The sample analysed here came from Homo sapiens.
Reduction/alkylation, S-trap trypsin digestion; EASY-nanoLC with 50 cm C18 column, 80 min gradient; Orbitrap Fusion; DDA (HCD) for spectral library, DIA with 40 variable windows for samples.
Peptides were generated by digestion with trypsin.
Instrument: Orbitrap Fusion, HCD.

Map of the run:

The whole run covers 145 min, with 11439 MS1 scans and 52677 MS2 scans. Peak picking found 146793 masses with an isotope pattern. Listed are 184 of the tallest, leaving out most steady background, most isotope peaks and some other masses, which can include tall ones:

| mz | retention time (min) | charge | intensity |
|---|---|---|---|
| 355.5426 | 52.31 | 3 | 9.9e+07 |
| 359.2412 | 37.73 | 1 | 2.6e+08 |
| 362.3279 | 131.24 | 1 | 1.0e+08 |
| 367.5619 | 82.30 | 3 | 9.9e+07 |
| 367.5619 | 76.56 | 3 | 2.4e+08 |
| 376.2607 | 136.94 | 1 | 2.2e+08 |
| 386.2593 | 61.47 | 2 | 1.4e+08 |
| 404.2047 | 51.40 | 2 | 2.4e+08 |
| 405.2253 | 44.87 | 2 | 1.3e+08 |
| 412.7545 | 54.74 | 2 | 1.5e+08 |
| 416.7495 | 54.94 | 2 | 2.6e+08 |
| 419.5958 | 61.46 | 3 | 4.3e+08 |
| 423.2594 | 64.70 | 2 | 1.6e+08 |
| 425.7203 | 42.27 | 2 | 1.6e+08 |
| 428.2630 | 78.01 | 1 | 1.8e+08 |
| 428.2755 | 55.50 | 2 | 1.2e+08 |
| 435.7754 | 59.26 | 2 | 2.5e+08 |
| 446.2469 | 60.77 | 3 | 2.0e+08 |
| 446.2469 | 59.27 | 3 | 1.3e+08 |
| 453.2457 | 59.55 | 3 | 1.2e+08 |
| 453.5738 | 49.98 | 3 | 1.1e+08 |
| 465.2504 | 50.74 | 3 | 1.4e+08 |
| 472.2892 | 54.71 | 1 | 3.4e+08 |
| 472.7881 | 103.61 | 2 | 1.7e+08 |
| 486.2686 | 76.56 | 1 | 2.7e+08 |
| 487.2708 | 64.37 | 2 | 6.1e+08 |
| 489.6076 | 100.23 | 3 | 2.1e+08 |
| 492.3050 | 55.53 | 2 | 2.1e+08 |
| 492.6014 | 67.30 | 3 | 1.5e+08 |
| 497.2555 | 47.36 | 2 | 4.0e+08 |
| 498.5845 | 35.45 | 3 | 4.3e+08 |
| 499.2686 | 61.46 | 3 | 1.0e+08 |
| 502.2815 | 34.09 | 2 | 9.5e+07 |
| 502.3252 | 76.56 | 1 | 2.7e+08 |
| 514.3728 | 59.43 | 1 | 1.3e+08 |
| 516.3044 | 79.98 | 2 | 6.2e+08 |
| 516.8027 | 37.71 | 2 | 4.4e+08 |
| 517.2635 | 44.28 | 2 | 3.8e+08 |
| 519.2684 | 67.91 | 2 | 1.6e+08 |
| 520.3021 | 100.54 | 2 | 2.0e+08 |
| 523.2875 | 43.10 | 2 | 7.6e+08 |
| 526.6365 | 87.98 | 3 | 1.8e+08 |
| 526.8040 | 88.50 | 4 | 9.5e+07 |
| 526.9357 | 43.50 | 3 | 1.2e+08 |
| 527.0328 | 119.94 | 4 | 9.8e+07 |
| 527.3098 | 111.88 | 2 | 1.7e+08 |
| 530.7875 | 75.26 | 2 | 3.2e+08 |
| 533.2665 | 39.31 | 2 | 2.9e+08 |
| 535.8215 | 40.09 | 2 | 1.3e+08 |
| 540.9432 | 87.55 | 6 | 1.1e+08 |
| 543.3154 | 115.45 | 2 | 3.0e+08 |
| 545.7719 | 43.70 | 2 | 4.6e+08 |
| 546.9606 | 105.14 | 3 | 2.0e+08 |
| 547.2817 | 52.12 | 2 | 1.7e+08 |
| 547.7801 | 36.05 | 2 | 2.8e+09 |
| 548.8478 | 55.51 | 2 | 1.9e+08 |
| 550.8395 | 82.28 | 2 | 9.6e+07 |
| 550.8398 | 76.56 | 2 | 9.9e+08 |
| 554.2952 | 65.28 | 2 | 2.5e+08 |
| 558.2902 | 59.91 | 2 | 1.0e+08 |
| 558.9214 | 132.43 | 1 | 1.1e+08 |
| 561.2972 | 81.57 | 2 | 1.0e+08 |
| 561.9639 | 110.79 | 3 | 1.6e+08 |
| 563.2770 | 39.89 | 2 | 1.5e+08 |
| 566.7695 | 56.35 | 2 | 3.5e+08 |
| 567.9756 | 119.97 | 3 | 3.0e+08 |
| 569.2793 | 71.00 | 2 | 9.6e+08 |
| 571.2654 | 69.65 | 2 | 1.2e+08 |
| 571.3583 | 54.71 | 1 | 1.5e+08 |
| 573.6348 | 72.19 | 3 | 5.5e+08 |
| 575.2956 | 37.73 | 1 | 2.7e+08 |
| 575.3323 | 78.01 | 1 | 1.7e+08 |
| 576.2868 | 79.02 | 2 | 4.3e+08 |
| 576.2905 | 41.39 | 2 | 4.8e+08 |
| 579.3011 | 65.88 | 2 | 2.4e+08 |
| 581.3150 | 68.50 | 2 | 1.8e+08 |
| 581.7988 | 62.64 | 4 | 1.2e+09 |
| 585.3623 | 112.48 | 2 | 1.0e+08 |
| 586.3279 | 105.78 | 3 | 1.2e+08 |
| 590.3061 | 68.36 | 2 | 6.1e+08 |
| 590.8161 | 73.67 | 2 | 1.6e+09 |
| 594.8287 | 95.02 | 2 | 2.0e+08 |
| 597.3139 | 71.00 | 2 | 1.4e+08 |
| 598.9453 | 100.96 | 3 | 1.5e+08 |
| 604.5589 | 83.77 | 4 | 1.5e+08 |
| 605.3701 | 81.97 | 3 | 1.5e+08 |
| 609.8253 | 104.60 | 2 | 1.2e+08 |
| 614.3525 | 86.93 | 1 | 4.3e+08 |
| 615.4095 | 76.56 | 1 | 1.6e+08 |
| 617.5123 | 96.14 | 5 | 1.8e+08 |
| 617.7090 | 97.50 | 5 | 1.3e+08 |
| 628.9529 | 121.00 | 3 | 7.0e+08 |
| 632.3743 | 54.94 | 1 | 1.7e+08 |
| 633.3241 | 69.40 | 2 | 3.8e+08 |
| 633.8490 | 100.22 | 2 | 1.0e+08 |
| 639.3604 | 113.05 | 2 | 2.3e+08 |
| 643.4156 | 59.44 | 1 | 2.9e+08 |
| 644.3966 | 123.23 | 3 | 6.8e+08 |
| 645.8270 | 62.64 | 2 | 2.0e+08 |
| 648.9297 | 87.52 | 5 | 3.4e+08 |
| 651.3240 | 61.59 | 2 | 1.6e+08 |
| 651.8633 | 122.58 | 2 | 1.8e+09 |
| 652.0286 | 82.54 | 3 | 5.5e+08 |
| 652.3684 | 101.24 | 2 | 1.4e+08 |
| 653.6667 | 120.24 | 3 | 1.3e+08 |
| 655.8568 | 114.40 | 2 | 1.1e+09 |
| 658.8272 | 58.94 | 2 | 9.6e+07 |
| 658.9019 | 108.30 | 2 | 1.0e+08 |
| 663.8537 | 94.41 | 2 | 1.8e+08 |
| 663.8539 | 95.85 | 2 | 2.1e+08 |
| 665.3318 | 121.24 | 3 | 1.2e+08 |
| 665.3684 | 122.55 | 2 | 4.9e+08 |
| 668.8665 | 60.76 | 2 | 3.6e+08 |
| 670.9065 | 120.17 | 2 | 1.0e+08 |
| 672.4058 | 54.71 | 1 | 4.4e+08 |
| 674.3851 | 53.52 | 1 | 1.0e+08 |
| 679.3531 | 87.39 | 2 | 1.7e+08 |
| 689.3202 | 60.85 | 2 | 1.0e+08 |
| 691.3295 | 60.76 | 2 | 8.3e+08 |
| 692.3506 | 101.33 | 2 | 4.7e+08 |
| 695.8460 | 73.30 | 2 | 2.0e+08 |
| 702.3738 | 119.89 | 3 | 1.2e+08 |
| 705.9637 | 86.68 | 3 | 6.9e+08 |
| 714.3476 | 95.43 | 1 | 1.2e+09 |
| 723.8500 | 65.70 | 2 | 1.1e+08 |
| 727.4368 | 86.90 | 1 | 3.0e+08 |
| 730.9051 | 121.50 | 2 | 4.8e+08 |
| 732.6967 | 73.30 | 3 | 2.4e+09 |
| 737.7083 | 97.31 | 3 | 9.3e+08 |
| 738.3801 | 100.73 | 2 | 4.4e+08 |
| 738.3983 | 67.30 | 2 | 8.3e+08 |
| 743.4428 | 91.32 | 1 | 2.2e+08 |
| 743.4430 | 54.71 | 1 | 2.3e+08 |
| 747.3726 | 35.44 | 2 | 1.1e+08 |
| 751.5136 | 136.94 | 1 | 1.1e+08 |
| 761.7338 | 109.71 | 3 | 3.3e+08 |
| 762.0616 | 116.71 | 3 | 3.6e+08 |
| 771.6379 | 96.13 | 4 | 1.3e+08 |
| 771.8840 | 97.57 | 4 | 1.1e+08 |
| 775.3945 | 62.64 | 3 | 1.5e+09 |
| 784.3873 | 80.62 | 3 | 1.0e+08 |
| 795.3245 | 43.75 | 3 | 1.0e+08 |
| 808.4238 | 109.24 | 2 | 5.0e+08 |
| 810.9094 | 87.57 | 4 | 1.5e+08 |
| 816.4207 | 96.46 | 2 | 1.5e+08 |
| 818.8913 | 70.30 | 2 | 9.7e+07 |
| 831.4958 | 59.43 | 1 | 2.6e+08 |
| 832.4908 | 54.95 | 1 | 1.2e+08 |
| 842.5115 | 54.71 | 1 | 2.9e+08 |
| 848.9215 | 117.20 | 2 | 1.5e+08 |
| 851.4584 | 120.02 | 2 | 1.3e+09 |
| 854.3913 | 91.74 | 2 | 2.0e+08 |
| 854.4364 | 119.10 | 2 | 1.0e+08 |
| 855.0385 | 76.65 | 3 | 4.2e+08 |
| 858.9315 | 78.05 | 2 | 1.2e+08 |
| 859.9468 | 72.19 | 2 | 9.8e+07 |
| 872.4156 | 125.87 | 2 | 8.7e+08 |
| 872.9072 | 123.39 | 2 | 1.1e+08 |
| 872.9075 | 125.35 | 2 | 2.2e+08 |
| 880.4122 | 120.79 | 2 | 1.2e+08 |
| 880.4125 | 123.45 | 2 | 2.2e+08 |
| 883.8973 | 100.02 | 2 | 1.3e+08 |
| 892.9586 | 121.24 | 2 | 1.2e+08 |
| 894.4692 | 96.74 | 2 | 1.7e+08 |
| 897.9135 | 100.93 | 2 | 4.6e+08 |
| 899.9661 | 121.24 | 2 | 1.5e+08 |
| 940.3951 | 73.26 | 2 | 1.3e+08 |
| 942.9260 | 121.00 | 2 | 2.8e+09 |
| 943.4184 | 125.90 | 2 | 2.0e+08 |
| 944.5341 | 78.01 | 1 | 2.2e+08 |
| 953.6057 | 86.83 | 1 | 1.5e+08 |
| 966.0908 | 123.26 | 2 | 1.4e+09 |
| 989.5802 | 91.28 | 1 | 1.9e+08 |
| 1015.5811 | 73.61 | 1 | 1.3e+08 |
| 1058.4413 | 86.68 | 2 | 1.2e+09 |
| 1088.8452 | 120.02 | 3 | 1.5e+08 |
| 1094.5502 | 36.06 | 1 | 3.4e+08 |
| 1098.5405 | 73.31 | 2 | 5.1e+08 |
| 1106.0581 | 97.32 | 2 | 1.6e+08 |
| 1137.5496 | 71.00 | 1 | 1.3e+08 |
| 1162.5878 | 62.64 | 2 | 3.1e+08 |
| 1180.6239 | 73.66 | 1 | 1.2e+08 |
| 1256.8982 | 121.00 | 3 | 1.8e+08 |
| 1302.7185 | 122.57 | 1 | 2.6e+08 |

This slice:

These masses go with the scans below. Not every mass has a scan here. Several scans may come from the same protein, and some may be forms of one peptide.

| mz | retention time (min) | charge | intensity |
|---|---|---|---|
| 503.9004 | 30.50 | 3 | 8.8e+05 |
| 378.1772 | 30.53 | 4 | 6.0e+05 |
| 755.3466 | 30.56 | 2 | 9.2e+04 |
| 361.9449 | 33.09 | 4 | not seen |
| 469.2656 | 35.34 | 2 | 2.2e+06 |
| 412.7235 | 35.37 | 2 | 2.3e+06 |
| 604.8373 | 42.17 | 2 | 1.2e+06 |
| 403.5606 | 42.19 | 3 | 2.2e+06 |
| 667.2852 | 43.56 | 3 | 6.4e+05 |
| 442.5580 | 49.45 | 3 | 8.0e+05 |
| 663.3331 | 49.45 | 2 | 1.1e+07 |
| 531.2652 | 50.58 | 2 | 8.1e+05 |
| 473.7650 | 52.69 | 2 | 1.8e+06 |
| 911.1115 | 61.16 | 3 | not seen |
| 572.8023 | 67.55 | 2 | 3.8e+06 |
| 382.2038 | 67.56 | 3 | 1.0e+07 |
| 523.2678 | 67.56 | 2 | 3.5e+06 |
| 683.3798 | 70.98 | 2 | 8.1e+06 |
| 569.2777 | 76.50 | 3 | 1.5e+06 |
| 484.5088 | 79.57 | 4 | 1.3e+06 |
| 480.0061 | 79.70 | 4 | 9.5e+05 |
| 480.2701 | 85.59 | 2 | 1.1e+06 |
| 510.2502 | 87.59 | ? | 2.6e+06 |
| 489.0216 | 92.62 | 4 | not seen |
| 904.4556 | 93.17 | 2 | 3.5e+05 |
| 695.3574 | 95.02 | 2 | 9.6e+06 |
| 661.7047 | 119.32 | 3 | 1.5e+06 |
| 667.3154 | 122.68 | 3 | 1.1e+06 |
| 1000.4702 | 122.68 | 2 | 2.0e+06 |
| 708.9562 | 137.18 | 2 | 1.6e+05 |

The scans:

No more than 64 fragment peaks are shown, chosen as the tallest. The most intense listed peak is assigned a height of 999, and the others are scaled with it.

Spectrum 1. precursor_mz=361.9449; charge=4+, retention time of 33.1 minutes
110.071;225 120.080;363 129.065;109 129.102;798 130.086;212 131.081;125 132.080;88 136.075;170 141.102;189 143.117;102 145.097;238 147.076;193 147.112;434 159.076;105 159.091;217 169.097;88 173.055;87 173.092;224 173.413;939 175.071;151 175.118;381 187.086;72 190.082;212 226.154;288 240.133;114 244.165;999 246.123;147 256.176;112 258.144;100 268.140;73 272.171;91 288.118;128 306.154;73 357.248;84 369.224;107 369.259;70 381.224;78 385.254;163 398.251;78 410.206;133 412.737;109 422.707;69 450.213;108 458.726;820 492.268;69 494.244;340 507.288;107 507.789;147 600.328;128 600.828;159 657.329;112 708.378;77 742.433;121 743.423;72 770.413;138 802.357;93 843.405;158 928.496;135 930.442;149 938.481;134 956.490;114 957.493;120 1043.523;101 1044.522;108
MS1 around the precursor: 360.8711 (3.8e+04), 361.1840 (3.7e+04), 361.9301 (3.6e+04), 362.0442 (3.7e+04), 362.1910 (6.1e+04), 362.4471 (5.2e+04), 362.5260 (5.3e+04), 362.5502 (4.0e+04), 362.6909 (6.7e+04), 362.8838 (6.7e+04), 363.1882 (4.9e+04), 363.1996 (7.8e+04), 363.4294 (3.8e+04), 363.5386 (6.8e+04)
Hits:
  ASSWNREEKIPK, 0.99
Fragment matches:
129.102  y1-H2O
130.086  y1-NH3
131.081  a2
147.112  y1
159.076  b2
159.091  W immonium
226.154  y2-H2O
244.165  y2
357.248  y3
507.288  y8^2
600.328  y9^2
600.828  y9^2+i
743.423  y6

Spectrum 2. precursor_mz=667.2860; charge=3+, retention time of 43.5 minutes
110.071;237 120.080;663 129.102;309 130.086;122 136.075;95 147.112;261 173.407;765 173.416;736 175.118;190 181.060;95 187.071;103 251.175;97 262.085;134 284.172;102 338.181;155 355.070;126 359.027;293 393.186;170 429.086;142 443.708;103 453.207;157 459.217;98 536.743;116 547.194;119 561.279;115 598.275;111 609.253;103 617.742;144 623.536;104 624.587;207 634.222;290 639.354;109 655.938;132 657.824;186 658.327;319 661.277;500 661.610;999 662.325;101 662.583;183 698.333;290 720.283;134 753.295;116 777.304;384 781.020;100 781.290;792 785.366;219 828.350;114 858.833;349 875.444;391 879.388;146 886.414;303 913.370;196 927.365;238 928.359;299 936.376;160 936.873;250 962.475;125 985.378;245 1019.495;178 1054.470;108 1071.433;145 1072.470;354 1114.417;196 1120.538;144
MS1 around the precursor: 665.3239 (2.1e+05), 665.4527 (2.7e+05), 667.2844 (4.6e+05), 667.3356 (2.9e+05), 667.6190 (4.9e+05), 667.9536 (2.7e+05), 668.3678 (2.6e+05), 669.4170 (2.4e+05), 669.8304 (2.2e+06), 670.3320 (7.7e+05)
Hits:
  C(+57.02)RDDSFFGETSHNYHK, 0.99
Fragment matches:
110.071  H immonium
120.080  F immonium
129.102  y1-H2O
130.086  y1-NH3
136.075  Y immonium
147.112  y1
187.071  internal-GE
284.172  y2
393.186  y6^2
443.708  y7^2
536.743  y9^2
547.194  b4
561.279  y4
634.222  b5
661.277  p-H2O^3
661.610  p-NH3^3
698.333  y5
720.283  b12^2
753.295  a6
777.304  b13^2
781.290  b6
785.366  y6
858.833  b14^2
886.414  y7
927.365  b15^2
928.359  b7
985.378  b8
1054.470  y9-H2O
1072.470  y9
1114.417  b9

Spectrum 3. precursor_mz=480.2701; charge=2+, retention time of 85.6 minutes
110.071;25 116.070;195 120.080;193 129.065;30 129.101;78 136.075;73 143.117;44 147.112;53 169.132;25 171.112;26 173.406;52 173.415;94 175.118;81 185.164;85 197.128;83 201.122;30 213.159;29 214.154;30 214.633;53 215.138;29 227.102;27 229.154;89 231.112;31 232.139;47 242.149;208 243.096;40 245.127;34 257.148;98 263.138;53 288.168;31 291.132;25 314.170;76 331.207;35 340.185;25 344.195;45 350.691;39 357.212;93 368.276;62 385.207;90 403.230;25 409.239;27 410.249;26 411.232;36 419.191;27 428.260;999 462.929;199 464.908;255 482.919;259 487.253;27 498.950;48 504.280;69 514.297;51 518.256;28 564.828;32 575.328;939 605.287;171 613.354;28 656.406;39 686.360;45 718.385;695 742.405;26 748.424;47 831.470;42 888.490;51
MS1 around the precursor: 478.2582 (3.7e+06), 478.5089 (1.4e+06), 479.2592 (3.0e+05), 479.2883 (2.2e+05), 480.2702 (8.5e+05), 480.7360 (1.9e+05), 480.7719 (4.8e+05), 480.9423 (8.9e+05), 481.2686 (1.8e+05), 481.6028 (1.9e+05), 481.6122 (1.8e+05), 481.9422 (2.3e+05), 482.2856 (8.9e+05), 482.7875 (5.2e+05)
Hits:
  K(+27.99)DLFPVGR, 0.80
Fragment matches:
120.080  F immonium
129.101  a1
169.132  internal-PV-CO
175.118  y1
197.128  internal-PV
214.633  y4^2
215.138  y4^2+i
232.139  y2
245.127  internal-FP
288.168  y5^2
331.207  y3
344.195  internal-FPV
357.212  a3
385.207  b3
410.249  y4-H2O
411.232  y4-NH3
428.260  y4
575.328  y5

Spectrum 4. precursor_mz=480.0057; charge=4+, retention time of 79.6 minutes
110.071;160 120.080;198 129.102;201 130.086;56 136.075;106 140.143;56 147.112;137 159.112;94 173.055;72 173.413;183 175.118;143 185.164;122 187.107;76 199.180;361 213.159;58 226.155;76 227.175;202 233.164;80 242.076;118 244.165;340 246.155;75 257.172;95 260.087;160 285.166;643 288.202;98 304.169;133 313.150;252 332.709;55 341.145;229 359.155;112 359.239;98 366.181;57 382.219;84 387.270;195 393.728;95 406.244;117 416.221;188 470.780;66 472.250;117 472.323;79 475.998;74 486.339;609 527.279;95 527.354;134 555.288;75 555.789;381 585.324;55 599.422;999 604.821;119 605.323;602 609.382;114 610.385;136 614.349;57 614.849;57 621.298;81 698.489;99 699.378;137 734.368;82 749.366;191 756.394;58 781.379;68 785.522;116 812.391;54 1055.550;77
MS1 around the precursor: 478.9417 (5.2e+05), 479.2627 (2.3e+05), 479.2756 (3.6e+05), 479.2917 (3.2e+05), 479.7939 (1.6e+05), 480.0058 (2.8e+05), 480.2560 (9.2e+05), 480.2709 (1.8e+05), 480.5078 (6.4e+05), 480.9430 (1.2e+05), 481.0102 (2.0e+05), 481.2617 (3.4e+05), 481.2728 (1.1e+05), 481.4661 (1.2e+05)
Hits:
  RGAPPS(-18.01)SNIEDFHGLLPK, 0.45
  RGAPPSS(-18.01)NIEDFHGLLPK, 0.45
These differ only in where the modification sits.
Fragment matches for the first candidate:
110.071  H immonium
120.080  F immonium
129.102  y1-H2O
130.086  y1-NH3
147.112  y1
226.155  y2-H2O
244.165  y2
257.172  a3
285.166  b3
332.709  y6^2
366.181  b8-H2O^2
382.219  b4
406.244  y7^2
527.354  y5
749.366  b8
1055.550  y9

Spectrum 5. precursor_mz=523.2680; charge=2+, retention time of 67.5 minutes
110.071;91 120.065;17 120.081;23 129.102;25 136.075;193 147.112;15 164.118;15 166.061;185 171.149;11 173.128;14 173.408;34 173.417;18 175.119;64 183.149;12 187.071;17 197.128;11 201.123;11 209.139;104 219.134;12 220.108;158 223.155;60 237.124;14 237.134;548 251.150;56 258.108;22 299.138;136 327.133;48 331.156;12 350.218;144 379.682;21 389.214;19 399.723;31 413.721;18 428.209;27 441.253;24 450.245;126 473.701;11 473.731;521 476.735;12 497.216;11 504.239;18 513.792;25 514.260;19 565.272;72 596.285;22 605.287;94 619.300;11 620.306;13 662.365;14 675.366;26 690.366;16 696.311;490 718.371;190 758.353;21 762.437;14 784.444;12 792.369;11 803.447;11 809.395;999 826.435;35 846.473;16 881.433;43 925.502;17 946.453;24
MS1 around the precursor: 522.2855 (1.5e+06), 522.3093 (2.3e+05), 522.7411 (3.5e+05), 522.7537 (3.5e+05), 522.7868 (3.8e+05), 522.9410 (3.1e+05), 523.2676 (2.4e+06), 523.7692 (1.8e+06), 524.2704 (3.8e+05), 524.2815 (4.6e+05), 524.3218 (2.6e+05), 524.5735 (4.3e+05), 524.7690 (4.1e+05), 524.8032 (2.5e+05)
Hits:
  VHIMDFQR, 0.99
Fragment matches:
110.071  H immonium
120.081  F immonium
175.119  y1
209.139  a2
223.155  internal-HI-CO
237.134  b2
251.150  internal-HI
350.218  b3
450.245  y3
473.731  y7^2
497.216  internal-HIMD
514.260  p-H2O^2
565.272  y4
596.285  b5
696.311  y5
792.369  y6-NH3
809.395  y6
946.453  y7

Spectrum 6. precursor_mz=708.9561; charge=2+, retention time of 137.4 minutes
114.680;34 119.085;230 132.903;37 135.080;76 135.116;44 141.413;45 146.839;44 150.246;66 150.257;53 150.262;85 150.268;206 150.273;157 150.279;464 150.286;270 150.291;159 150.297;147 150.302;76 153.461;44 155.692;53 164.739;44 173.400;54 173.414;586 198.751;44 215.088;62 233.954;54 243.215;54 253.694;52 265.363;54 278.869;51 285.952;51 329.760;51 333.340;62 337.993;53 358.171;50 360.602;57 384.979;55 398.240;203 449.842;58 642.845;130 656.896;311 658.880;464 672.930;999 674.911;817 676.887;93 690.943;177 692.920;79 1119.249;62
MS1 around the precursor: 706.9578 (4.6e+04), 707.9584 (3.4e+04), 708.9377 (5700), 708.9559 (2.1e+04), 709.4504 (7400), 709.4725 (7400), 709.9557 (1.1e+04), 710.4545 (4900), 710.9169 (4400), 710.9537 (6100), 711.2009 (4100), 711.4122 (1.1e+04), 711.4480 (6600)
Hits: not identified

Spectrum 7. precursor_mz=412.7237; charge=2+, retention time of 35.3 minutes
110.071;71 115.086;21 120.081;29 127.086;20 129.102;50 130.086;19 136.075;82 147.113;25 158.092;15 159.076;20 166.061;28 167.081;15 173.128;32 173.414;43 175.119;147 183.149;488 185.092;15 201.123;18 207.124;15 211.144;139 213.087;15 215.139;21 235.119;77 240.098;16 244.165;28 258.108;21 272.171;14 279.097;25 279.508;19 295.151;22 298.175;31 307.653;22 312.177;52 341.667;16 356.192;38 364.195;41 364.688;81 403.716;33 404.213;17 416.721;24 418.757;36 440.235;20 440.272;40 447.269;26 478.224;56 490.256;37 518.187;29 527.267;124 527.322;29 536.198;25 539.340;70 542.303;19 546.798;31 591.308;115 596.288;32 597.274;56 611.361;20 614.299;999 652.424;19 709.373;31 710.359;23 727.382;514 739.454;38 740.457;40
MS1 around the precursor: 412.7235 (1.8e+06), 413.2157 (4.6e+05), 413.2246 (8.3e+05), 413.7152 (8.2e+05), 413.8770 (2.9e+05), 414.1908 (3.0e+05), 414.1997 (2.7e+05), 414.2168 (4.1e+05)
Hits:
  PLSSQHR, 0.99
Fragment matches:
110.071  H immonium
158.092  y1-NH3
173.128  internal-LS-CO
175.119  y1
183.149  a2
201.123  internal-LS
211.144  b2
295.151  y2-NH3
298.175  b3
307.653  y5^2
312.177  y2
364.195  y6^2
403.716  p-H2O^2
440.235  y3
527.267  y4
596.288  y5-H2O
597.274  y5-NH3
614.299  y5
709.373  y6-H2O
710.359  y6-NH3
727.382  y6

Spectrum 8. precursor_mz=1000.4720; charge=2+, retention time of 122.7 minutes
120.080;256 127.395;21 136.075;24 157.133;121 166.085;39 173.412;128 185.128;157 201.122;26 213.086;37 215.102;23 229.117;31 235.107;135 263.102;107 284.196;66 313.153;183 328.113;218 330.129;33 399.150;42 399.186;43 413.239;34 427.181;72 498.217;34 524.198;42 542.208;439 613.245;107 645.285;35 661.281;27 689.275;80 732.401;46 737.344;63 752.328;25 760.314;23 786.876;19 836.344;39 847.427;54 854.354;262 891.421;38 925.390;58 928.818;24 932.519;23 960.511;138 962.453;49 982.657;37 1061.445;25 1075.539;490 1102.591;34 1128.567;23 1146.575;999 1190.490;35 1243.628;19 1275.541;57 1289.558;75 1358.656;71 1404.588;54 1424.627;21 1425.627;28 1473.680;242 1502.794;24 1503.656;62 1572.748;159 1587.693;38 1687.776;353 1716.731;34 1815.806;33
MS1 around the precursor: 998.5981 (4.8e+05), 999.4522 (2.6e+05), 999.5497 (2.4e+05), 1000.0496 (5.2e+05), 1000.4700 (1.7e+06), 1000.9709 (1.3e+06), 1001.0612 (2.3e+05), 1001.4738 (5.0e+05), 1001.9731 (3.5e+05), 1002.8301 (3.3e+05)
Hits:
  AIVEYRDLDAPDDVDFF, 0.99
Fragment matches:
120.080  F immonium
136.075  Y immonium
157.133  a2
166.085  y1
185.128  b2
201.122  internal-VE-CO
213.086  internal-PD
215.102  internal-DV
229.117  internal-VE
235.107  internal-DF-CO
263.102  internal-DF
284.196  b3
313.153  y2
328.113  internal-PDD
330.129  internal-DDV
399.150  internal-DAPD
413.239  b4
427.181  internal-PDDV
542.208  internal-PDDVD
689.275  internal-PDDVDF
732.401  b6
737.344  b13^2
786.876  b14^2
836.344  y7-H2O
847.427  b7
854.354  y7
925.390  y8
932.519  a8
960.511  b8
1075.539  b9
1128.567  b10-H2O
1146.575  b10
1243.628  b11
1358.656  b12
1424.627  y12
1425.627  y12+i
1473.680  b13
1572.748  b14
1587.693  y13
1687.776  b15
1716.731  y14
1815.806  y15

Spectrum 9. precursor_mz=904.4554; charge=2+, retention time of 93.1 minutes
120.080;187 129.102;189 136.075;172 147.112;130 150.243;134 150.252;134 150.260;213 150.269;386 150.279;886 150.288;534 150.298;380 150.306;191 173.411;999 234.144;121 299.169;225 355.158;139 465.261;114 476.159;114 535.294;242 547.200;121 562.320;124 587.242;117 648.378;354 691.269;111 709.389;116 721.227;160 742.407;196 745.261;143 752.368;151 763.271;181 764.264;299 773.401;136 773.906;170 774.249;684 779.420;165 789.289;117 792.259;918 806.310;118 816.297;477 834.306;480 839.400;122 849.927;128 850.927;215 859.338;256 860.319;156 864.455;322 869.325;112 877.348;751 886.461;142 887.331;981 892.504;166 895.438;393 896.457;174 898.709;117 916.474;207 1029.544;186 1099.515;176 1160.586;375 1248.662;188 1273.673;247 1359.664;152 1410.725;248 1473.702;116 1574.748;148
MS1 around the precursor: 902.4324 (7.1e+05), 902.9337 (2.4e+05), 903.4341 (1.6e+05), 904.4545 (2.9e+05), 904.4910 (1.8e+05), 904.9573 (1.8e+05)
Hits:
  FDRGYISPYFINTSK, 0.90
Fragment matches:
120.080  F immonium
129.102  y1-H2O
136.075  Y immonium
147.112  y1
234.144  y2
562.320  y5
709.389  y6
752.368  b6
773.401  y13^2
773.906  y13^2+i
839.400  b7
895.438  p-H2O^2
1099.515  b9
1359.664  b11
1473.702  b12
1574.748  b13
Probable second peptide in the scan: ANIVHLMLSSPEQIQK (2+), giving b3 299.169, b5 535.294, b6 648.378, y6 742.407, b7 779.420, b8 892.504, y8 916.474, y9 1029.544, y10 1160.586, y11 1273.673, y12 1410.725

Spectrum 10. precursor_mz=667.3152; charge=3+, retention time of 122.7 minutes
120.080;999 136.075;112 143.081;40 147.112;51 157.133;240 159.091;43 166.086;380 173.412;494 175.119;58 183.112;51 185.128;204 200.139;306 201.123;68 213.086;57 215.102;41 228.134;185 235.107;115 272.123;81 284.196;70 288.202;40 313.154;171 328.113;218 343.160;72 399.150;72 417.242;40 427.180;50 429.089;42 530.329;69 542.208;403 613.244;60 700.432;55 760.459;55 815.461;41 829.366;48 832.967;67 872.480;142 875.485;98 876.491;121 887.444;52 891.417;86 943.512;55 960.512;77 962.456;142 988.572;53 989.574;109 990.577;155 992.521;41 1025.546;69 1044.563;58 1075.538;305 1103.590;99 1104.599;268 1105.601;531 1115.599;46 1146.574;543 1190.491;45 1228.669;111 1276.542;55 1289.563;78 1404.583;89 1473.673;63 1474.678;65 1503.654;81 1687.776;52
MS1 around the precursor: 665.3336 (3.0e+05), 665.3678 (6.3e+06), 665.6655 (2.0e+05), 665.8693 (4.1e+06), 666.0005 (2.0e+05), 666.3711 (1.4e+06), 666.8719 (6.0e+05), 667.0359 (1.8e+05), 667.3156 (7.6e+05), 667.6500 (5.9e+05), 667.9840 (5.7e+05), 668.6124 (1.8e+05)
Same neutral mass as scan 8, in a different charge state and at about the same time. Recurring here: scan 8's b3, b8, b9, b10, b13, b15, y1 and y2.
Hits:
  AIVEYRDLDAPDDVDFF, 0.99
Fragment matches:
120.080  F immonium
136.075  Y immonium
157.133  a2
166.086  y1
185.128  b2
284.196  b3
313.154  y2
328.113  internal-PDD
399.150  internal-DAPD
427.180  internal-PDDV
542.208  internal-PDDVD
960.512  b8
1075.538  b9
1146.574  b10
1473.673  b13
1474.678  b13+i
1687.776  b15

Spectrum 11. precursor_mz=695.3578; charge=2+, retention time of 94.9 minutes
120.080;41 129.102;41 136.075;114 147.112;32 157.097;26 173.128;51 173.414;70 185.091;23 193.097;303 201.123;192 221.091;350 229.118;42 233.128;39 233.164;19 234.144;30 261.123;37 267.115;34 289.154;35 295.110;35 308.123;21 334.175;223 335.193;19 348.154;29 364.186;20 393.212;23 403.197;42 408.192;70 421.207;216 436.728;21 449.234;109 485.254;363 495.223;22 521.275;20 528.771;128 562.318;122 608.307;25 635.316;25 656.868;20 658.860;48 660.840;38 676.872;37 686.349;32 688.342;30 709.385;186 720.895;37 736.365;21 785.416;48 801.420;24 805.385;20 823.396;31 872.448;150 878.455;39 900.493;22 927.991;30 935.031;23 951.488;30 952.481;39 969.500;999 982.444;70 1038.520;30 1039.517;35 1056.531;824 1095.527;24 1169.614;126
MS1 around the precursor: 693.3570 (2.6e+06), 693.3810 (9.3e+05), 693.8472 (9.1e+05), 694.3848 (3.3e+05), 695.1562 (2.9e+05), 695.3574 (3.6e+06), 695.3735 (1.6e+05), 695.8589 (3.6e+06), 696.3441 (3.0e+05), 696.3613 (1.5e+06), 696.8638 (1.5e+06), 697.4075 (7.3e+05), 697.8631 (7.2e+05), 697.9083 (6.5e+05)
Against scan 9, the neutral mass is about 418.20 Da lighter. The peaks in common include scan 9's y1, y2, y5 and y6. Shifted by that mass: scan 9's b6 to 334.175 (b3 here), b7 to 421.207 (b4 here).
Hits:
  GYISPYFINTSK, 0.99
Fragment matches:
120.080  F immonium
129.102  y1-H2O
136.075  Y immonium
147.112  y1
157.097  internal-SP-CO
173.128  internal-IS-CO
185.091  internal-SP
193.097  a2
201.123  internal-IS
221.091  b2
233.128  internal-PY-CO
234.144  y2
261.123  internal-PY
334.175  b3
335.193  y3
348.154  internal-SPY
364.186  internal-YIS
393.212  a4
403.197  b4-H2O
408.192  internal-PYF
421.207  b4
436.728  y7^2
449.234  y4
485.254  y8^2
495.223  internal-SPYF
521.275  internal-PYFI
528.771  y9^2
562.318  y5
635.316  internal-PYFIN
686.349  p-H2O^2
709.385  y6
736.365  internal-PYFINT
872.448  y7
951.488  y8-H2O
952.481  y8-NH3
969.500  y8
1038.520  y9-H2O
1039.517  y9-H2O+i
1056.531  y9
1169.614  y10

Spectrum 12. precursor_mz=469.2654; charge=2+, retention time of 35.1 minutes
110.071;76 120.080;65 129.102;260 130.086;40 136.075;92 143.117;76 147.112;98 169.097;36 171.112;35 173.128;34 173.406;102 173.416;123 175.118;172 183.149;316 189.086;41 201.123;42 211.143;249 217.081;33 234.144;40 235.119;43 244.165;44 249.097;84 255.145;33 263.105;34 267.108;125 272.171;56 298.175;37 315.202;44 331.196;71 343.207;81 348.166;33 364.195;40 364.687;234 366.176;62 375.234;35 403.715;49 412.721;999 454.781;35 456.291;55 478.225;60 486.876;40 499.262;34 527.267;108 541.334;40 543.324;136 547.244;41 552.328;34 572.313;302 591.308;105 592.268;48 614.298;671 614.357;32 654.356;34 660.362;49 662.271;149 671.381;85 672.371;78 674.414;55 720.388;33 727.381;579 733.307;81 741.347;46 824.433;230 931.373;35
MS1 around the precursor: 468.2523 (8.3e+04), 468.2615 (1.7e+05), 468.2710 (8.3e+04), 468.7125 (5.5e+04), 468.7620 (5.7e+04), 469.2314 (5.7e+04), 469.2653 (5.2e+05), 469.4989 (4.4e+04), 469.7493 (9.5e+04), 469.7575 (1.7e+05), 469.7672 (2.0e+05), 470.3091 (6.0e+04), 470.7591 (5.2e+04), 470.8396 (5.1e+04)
Against scan 7, this peptide measures about 113.08 Da heavier. The two peak together, so the shorter may have broken off the longer in the ion source. Shared peaks include scan 7's y1, y4, y5, y6 and y6^2.
Hits:
  LPLSSQHR, 0.99
Fragment matches:
110.071  H immonium
173.128  internal-LS-CO
175.118  y1
183.149  a2
201.123  internal-LS
211.143  b2
298.175  internal-PLS
364.195  y6^2
403.715  y7-H2O^2
412.721  y7^2
527.267  y4
614.298  y5
727.381  y6
824.433  y7

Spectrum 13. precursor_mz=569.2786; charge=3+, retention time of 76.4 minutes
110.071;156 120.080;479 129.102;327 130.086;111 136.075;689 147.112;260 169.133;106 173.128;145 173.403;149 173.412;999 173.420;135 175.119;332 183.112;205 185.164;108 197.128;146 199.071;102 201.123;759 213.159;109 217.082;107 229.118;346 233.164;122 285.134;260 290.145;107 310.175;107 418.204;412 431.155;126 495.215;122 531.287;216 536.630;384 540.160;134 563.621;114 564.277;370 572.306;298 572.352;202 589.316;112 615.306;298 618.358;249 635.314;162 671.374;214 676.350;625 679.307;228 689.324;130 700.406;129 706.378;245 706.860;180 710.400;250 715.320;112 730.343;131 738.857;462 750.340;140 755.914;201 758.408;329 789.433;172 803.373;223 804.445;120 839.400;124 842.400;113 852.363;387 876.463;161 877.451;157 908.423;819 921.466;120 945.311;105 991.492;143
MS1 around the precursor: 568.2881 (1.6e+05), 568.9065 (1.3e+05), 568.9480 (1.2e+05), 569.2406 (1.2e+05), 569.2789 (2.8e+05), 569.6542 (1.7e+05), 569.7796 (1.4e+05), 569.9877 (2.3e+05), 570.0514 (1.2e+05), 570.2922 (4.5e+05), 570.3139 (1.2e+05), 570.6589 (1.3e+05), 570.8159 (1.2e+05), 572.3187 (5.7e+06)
Hits:
  QLEESQDSLSEELAK, 0.90
Fragment matches:
129.102  y1-H2O
130.086  y1-NH3
147.112  y1
201.123  y2-NH3
589.316  y5
676.350  y6
715.320  b6
789.433  y7
876.463  y8
991.492  y9

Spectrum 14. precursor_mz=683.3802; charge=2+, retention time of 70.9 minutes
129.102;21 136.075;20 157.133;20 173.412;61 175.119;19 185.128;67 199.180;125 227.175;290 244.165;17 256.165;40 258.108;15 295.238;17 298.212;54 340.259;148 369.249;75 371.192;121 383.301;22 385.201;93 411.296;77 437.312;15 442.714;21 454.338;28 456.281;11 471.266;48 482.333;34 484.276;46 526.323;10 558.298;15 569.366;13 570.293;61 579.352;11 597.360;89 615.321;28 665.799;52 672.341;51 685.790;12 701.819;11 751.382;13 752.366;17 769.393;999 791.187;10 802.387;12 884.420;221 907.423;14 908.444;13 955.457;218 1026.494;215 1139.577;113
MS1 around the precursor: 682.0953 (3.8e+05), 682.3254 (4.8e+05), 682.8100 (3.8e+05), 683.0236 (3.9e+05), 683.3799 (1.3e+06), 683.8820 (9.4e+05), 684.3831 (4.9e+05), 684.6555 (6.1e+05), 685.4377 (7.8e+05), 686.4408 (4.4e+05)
Hits:
  LLLAADPGGSPAQR, 0.99
Fragment matches:
157.133  internal-LA-CO
175.119  y1
185.128  internal-LA
199.180  a2
227.175  b2
256.165  internal-LAA
258.108  internal-AAD
298.212  internal-LLA
340.259  b3
369.249  internal-LLAA
371.192  internal-LAAD
383.301  a4
385.201  y8^2
411.296  b4
442.714  y9^2
454.338  a5
471.266  y4
482.333  b5
558.298  y5
569.366  a6
570.293  y12^2
579.352  b6-H2O
597.360  b6
615.321  y6
672.341  y7
751.382  y8-H2O
752.366  y8-NH3
769.393  y8
884.420  y9
955.457  y10
1026.494  y11
1139.577  y12

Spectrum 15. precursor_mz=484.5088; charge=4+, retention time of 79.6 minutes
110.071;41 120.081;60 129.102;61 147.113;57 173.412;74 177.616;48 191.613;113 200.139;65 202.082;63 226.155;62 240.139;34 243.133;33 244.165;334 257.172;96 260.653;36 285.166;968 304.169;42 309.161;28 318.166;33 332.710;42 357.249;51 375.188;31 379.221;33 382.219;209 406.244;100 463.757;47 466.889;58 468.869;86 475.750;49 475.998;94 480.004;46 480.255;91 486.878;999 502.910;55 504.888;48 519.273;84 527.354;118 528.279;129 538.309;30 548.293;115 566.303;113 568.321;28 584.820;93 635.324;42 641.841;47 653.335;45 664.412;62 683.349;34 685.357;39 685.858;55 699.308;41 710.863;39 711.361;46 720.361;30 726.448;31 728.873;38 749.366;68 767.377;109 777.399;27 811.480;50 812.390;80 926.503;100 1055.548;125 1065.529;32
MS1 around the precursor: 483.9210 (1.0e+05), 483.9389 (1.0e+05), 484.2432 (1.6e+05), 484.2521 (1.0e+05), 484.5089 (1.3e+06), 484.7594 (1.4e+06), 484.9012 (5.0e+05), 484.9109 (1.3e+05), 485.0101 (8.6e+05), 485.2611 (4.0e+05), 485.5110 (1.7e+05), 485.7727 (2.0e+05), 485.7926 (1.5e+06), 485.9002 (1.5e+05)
Hits:
  RGAPPSSNIEDFHGLLPK, 0.99
Fragment matches:
110.071  H immonium
120.081  F immonium
129.102  y1-H2O
147.113  y1
191.613  b4^2
202.082  internal-SN
226.155  y2-H2O
240.139  b5^2
243.133  internal-IE
244.165  y2
257.172  a3
285.166  b3
318.166  b7-H2O^2
332.710  y6^2
357.249  y3
375.188  b8-H2O^2
382.219  b4
406.244  y7^2
463.757  y8^2
480.004  p-H2O^4
480.255  p-NH3^4
519.273  y9-H2O^2
527.354  y5
528.279  y9^2
538.309  a6
548.293  b6-H2O
566.303  b6
584.820  y10^2
635.324  b7-H2O
641.841  y11^2
653.335  b7
664.412  y6
685.357  y12^2
685.858  y12^2+i
720.361  y13-NH3^2
728.873  y13^2
749.366  b8-H2O
767.377  b8
777.399  y14^2
811.480  y7
926.503  y8
1055.548  y9

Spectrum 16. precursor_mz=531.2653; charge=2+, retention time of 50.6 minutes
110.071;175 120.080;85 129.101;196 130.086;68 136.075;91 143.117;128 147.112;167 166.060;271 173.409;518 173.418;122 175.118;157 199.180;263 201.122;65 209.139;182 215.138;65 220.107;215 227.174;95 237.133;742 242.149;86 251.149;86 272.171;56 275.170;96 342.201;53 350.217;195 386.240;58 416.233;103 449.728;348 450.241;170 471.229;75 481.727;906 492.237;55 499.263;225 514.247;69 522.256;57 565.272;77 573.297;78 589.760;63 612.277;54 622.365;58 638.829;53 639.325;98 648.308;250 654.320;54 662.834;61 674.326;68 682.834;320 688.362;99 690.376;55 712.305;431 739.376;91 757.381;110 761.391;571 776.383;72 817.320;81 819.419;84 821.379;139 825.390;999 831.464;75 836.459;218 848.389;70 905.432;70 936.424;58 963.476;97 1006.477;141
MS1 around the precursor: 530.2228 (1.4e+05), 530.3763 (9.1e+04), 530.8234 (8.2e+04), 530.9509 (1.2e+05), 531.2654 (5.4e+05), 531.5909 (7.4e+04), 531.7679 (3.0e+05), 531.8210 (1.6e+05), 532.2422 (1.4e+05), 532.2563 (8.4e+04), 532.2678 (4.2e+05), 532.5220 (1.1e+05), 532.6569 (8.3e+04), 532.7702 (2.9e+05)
Compared with scan 5, this peptide measures about 15.99 Da heavier. The peaks in common include that scan's b2, b3, y1, y3 and y4. Moved by the same mass, divided by the ion's charge: that scan's b5 to 612.277, y5 to 712.305, y6 to 825.390, y7^2 to 481.727.
Hits:
  VHIM(+15.99)DFQR, 0.99
Fragment matches:
110.071  H immonium
120.080  F immonium
175.118  y1
209.139  a2
237.133  b2
350.217  b3
449.728  y7-CH4SO^2
450.241  y3
481.727  y7^2
499.263  p-CH4SO^2
522.256  p-H2O^2
565.272  y4
612.277  b5
648.308  y5-CH4SO
712.305  y5
761.391  y6-CH4SO
825.390  y6

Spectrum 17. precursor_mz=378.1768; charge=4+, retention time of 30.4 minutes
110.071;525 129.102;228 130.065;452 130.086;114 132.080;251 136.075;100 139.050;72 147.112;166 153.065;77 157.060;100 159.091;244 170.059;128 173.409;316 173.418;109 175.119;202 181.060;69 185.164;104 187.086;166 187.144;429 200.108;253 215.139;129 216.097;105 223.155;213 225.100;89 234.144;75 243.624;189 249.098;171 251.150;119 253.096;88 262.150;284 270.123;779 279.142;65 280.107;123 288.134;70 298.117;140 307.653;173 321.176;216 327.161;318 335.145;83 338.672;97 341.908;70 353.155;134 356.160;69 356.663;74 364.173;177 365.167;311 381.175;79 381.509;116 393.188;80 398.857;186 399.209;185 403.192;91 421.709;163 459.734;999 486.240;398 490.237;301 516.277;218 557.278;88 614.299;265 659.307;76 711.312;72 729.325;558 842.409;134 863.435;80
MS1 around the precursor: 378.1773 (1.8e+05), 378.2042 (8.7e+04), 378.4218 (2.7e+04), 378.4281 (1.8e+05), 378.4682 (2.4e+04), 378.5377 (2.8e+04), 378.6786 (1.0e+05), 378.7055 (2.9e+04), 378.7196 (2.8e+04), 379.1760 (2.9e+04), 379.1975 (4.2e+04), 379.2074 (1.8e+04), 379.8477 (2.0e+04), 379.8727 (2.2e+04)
Hits:
  EWSQHIN(+0.98)GASHSR, 0.99
Fragment matches:
110.071  H immonium
159.091  W immonium
175.119  y1
200.108  y3^2
216.097  internal-SQ
223.155  internal-HI-CO
225.100  internal-SH
243.624  y4^2
251.150  internal-HI
262.150  y2
279.142  y5^2
288.134  a2
298.117  b2-H2O
307.653  y6^2
327.161  y9^3
335.145  internal-SQH-H2O
353.155  internal-SQH
356.160  y7-H2O^2
365.167  y7^2
398.857  y11^3
399.209  y3
421.709  y8^2
486.240  y4
490.237  y9^2
557.278  y5
614.299  y6
711.312  y7-H2O
729.325  y7
842.409  y8

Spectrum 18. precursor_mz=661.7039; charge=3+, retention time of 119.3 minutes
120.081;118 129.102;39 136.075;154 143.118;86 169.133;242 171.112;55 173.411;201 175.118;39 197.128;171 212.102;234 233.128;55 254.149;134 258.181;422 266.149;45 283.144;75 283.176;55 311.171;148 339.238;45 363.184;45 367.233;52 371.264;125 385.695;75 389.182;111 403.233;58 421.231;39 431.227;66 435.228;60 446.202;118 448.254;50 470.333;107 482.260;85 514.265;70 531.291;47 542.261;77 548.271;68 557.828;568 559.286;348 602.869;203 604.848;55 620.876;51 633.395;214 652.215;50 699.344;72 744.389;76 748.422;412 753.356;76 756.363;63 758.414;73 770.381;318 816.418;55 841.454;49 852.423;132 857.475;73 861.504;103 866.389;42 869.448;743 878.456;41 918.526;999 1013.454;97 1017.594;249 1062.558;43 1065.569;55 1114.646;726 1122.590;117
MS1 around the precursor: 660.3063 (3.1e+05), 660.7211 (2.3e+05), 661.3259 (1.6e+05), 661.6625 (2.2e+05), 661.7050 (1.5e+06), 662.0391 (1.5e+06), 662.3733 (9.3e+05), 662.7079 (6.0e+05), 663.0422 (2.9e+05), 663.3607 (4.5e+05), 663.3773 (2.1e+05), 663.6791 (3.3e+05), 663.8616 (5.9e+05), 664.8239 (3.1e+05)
Hits: no confident match

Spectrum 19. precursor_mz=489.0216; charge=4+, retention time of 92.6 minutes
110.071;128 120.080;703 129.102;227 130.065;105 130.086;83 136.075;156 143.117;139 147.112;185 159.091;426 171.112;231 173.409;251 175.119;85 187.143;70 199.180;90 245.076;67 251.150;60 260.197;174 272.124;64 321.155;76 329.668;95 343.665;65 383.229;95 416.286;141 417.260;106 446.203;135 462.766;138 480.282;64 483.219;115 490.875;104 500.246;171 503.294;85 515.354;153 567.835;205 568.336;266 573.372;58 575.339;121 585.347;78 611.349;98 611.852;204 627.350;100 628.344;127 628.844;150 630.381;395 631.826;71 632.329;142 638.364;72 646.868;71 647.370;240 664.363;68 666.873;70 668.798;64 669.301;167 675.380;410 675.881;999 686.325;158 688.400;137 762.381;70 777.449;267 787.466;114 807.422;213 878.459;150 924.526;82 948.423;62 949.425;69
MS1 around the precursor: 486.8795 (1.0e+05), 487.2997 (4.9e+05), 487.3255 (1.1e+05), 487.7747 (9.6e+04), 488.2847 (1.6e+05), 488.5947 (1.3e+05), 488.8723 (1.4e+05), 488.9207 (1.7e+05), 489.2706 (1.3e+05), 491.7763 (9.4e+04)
Hits:
  TPAIPFASYGLHHTSLLK, 0.90
Fragment matches:
110.071  H immonium
120.080  F immonium
129.102  y1-H2O
130.086  y1-NH3
136.075  Y immonium
147.112  y1
171.112  a2
187.143  y3^2
260.197  y2
383.229  b4
480.282  b5
503.294  y9^2
627.350  b6
628.344  y11^2
628.844  y11^2+i

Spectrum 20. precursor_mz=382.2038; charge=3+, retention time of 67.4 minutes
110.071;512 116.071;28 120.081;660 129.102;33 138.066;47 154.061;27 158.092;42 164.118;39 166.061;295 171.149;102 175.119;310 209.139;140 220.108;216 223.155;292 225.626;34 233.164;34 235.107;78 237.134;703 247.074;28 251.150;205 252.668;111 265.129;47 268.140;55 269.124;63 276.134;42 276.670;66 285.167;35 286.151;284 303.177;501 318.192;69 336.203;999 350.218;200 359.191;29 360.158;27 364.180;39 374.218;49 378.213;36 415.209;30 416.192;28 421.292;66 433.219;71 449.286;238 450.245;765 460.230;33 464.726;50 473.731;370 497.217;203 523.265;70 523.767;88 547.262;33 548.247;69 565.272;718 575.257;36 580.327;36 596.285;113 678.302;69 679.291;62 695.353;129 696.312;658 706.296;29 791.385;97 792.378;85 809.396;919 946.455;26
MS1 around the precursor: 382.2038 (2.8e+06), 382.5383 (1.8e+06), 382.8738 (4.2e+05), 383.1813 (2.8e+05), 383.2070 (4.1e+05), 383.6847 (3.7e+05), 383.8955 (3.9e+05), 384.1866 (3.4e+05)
Against scan 5, the neutral mass is about 99.07 Da heavier. The two peak together, so the shorter may have broken off the longer in the ion source. The peaks in common include scan 5's y1, y3, y4, y5, y6, y7 and y7^2. Shifted by that mass: that scan's b2 to 336.203 (b3 here), b3 to 449.286 (b4 here), b5 to 695.353 (b6 here).
Hits:
  VVHIMDFQR, 0.99
Fragment matches:
110.071  H immonium
120.081  F immonium
158.092  y1-NH3
171.149  a2
175.119  y1
209.139  internal-VH-CO
223.155  internal-HI-CO
225.626  y3^2
237.134  internal-VH
247.074  internal-MD
251.150  internal-HI
276.134  internal-FQ
285.167  y2-H2O
286.151  y2-NH3
303.177  y2
318.192  b3-H2O
336.203  b3
350.218  internal-VHI
360.158  internal-IMD
421.292  a4
433.219  y3-NH3
449.286  b4
450.245  y3
464.726  y7-H2O^2
473.731  y7^2
497.217  internal-HIMD
523.265  y8^2
523.767  y8^2+i
547.262  y4-H2O
548.247  y4-NH3
565.272  y4
580.327  b5
678.302  y5-H2O
679.291  y5-NH3
695.353  b6
696.312  y5
791.385  y6-H2O
809.396  y6
946.455  y7

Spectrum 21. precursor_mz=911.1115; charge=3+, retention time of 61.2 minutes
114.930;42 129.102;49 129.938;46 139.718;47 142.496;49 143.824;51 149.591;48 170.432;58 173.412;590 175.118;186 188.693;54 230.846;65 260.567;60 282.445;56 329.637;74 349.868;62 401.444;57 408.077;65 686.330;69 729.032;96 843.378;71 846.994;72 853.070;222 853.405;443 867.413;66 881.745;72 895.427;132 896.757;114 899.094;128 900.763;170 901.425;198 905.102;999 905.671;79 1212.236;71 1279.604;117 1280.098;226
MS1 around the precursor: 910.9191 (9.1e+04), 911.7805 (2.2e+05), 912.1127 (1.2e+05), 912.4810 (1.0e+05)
Hits: unassigned

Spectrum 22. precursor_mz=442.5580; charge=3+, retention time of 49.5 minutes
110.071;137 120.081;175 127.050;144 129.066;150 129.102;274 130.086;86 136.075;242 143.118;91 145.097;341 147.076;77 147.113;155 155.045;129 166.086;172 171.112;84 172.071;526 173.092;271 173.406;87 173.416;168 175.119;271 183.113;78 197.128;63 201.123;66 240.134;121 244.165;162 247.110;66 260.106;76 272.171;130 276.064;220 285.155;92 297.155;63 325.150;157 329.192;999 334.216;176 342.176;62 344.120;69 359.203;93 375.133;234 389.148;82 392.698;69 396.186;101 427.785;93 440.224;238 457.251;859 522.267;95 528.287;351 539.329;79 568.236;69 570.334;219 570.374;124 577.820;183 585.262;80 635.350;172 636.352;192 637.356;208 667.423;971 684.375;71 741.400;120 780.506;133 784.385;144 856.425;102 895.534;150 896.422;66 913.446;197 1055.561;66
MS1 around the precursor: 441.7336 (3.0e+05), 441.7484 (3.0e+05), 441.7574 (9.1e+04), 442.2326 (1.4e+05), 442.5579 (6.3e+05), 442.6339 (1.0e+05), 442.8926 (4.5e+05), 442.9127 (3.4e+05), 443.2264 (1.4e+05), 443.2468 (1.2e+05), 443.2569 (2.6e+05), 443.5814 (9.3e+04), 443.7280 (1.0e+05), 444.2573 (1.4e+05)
Hits:
  GNLGAGN(+0.98)GNLQGPR, 0.98
Fragment matches:
155.045  b2-NH3
172.071  b2
175.119  y1
272.171  y2
285.155  b3
325.150  b4-NH3
329.192  y3
342.176  b4
344.120  internal-GN(+0.98)GN
396.186  b5-NH3
440.224  y4-NH3
457.251  y4
568.236  b7-NH3
570.334  y5
585.262  b7
684.375  y6
741.400  y7
856.425  y8
896.422  y9-NH3
913.446  y9

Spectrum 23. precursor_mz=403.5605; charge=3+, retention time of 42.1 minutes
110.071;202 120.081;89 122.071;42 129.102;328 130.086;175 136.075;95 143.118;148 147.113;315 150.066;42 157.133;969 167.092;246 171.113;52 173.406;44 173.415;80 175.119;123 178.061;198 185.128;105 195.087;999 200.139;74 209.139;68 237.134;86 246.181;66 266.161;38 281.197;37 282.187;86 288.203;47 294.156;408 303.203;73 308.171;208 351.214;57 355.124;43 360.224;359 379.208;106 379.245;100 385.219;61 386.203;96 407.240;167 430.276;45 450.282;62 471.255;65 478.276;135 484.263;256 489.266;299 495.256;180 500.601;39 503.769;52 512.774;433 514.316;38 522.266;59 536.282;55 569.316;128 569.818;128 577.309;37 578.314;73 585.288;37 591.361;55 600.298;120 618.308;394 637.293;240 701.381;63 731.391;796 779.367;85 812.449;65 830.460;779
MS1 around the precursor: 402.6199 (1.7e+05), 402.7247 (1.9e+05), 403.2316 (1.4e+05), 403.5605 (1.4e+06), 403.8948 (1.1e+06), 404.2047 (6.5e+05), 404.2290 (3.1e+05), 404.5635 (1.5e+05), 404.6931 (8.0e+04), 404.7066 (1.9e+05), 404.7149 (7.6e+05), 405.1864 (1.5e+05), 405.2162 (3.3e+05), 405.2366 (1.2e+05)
Hits:
  AIGHVIEEGGVK, 0.99
Fragment matches:
110.071  H immonium
129.102  y1-H2O
130.086  y1-NH3
143.118  internal-IG-CO
147.113  y1
157.133  a2
167.092  internal-GH-CO
171.113  internal-IG
185.128  b2
195.087  internal-GH
209.139  internal-HV-CO
237.134  internal-HV
246.181  y2
294.156  internal-GHV
303.203  y3
308.171  internal-IGH
351.214  a4
360.224  y4
379.208  b4
407.240  internal-IGHV
450.282  a5
471.255  y5-H2O
478.276  b5
484.263  y9^2
489.266  y5
503.769  y10-H2O^2
512.774  y10^2
569.316  y11^2
569.818  y11^2+i
591.361  b6
600.298  y6-H2O
618.308  y6
731.391  y7
812.449  y8-H2O
830.460  y8

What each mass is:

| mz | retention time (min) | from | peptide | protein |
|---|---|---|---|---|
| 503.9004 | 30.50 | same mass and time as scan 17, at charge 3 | EWSQHIN(+0.98)GASHSR | MATR3 |
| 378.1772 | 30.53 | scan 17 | EWSQHIN(+0.98)GASHSR | MATR3 |
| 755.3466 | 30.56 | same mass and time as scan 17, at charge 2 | EWSQHIN(+0.98)GASHSR | MATR3 |
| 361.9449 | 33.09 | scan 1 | ASSWNREEKIPK | SEPTIN3 |
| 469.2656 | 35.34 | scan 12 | LPLSSQHR | MATR3 |
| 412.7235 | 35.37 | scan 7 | PLSSQHR | MATR3 |
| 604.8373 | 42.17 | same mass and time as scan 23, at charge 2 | AIGHVIEEGGVK | SEPTIN3 |
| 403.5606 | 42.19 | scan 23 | AIGHVIEEGGVK | SEPTIN3 |
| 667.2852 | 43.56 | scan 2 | C(+57.02)RDDSFFGETSHNYHK | MATR3 |
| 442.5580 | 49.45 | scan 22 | GNLGAGN(+0.98)GNLQGPR | MATR3 |
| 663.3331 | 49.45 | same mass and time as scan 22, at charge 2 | GNLGAGN(+0.98)GNLQGPR | MATR3 |
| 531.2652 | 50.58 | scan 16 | VHIM(+15.99)DFQR | MATR3 |
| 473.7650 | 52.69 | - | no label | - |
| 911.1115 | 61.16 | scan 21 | no label | - |
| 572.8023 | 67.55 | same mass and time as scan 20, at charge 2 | VVHIMDFQR | MATR3 |
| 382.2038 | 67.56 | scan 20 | VVHIMDFQR | MATR3 |
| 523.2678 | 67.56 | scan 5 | VHIMDFQR | MATR3 |
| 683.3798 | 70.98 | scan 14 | LLLAADPGGSPAQR | ATAT1 |
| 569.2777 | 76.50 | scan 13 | QLEESQDSLSEELAK | KIF5C |
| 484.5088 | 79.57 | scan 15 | RGAPPSSNIEDFHGLLPK | MATR3 |
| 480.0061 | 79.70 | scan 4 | RGAPPS(-18.01)SNIEDFHGLLPK (site uncertain) | MATR3 |
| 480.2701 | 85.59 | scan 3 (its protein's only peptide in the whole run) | K(+27.99)DLFPVGR (uncertain) | CRYZL1, if the peptide is right (rests on one peptide) |
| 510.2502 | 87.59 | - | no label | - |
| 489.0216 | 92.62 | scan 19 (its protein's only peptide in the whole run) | TPAIPFASYGLHHTSLLK | SMPD4 (rests on one peptide) |
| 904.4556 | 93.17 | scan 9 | FDRGYISPYFINTSK | HSPD1 |
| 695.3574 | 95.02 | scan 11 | GYISPYFINTSK | HSPD1 |
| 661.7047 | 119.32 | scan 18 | no label | - |
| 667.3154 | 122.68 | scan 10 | AIVEYRDLDAPDDVDFF | SRRT |
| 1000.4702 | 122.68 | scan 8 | AIVEYRDLDAPDDVDFF | SRRT |
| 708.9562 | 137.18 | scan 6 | no label | - |

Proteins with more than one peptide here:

- Scans 1 and 23: 2 peptides of Neuronal-specific septin-3 (SEPTIN3, Q9UH03). These scans cover residues 90-101 and 107-118 of its 358 residues.
- Scans 2, 4, 5, 7, 12, 15, 16, 17, 20 and 22: 8 peptides of Matrin-3 (MATR3, P43243). These scans cover residues 95-102, 230-245, 270-287, 305-317, 374-387 and 399-407 of its 847 residues.
- Scans 9 and 11: 2 peptides of 60 kDa heat shock protein, mitochondrial (HSPD1, P10809). These scans cover residues 219-233 of its 573 residues.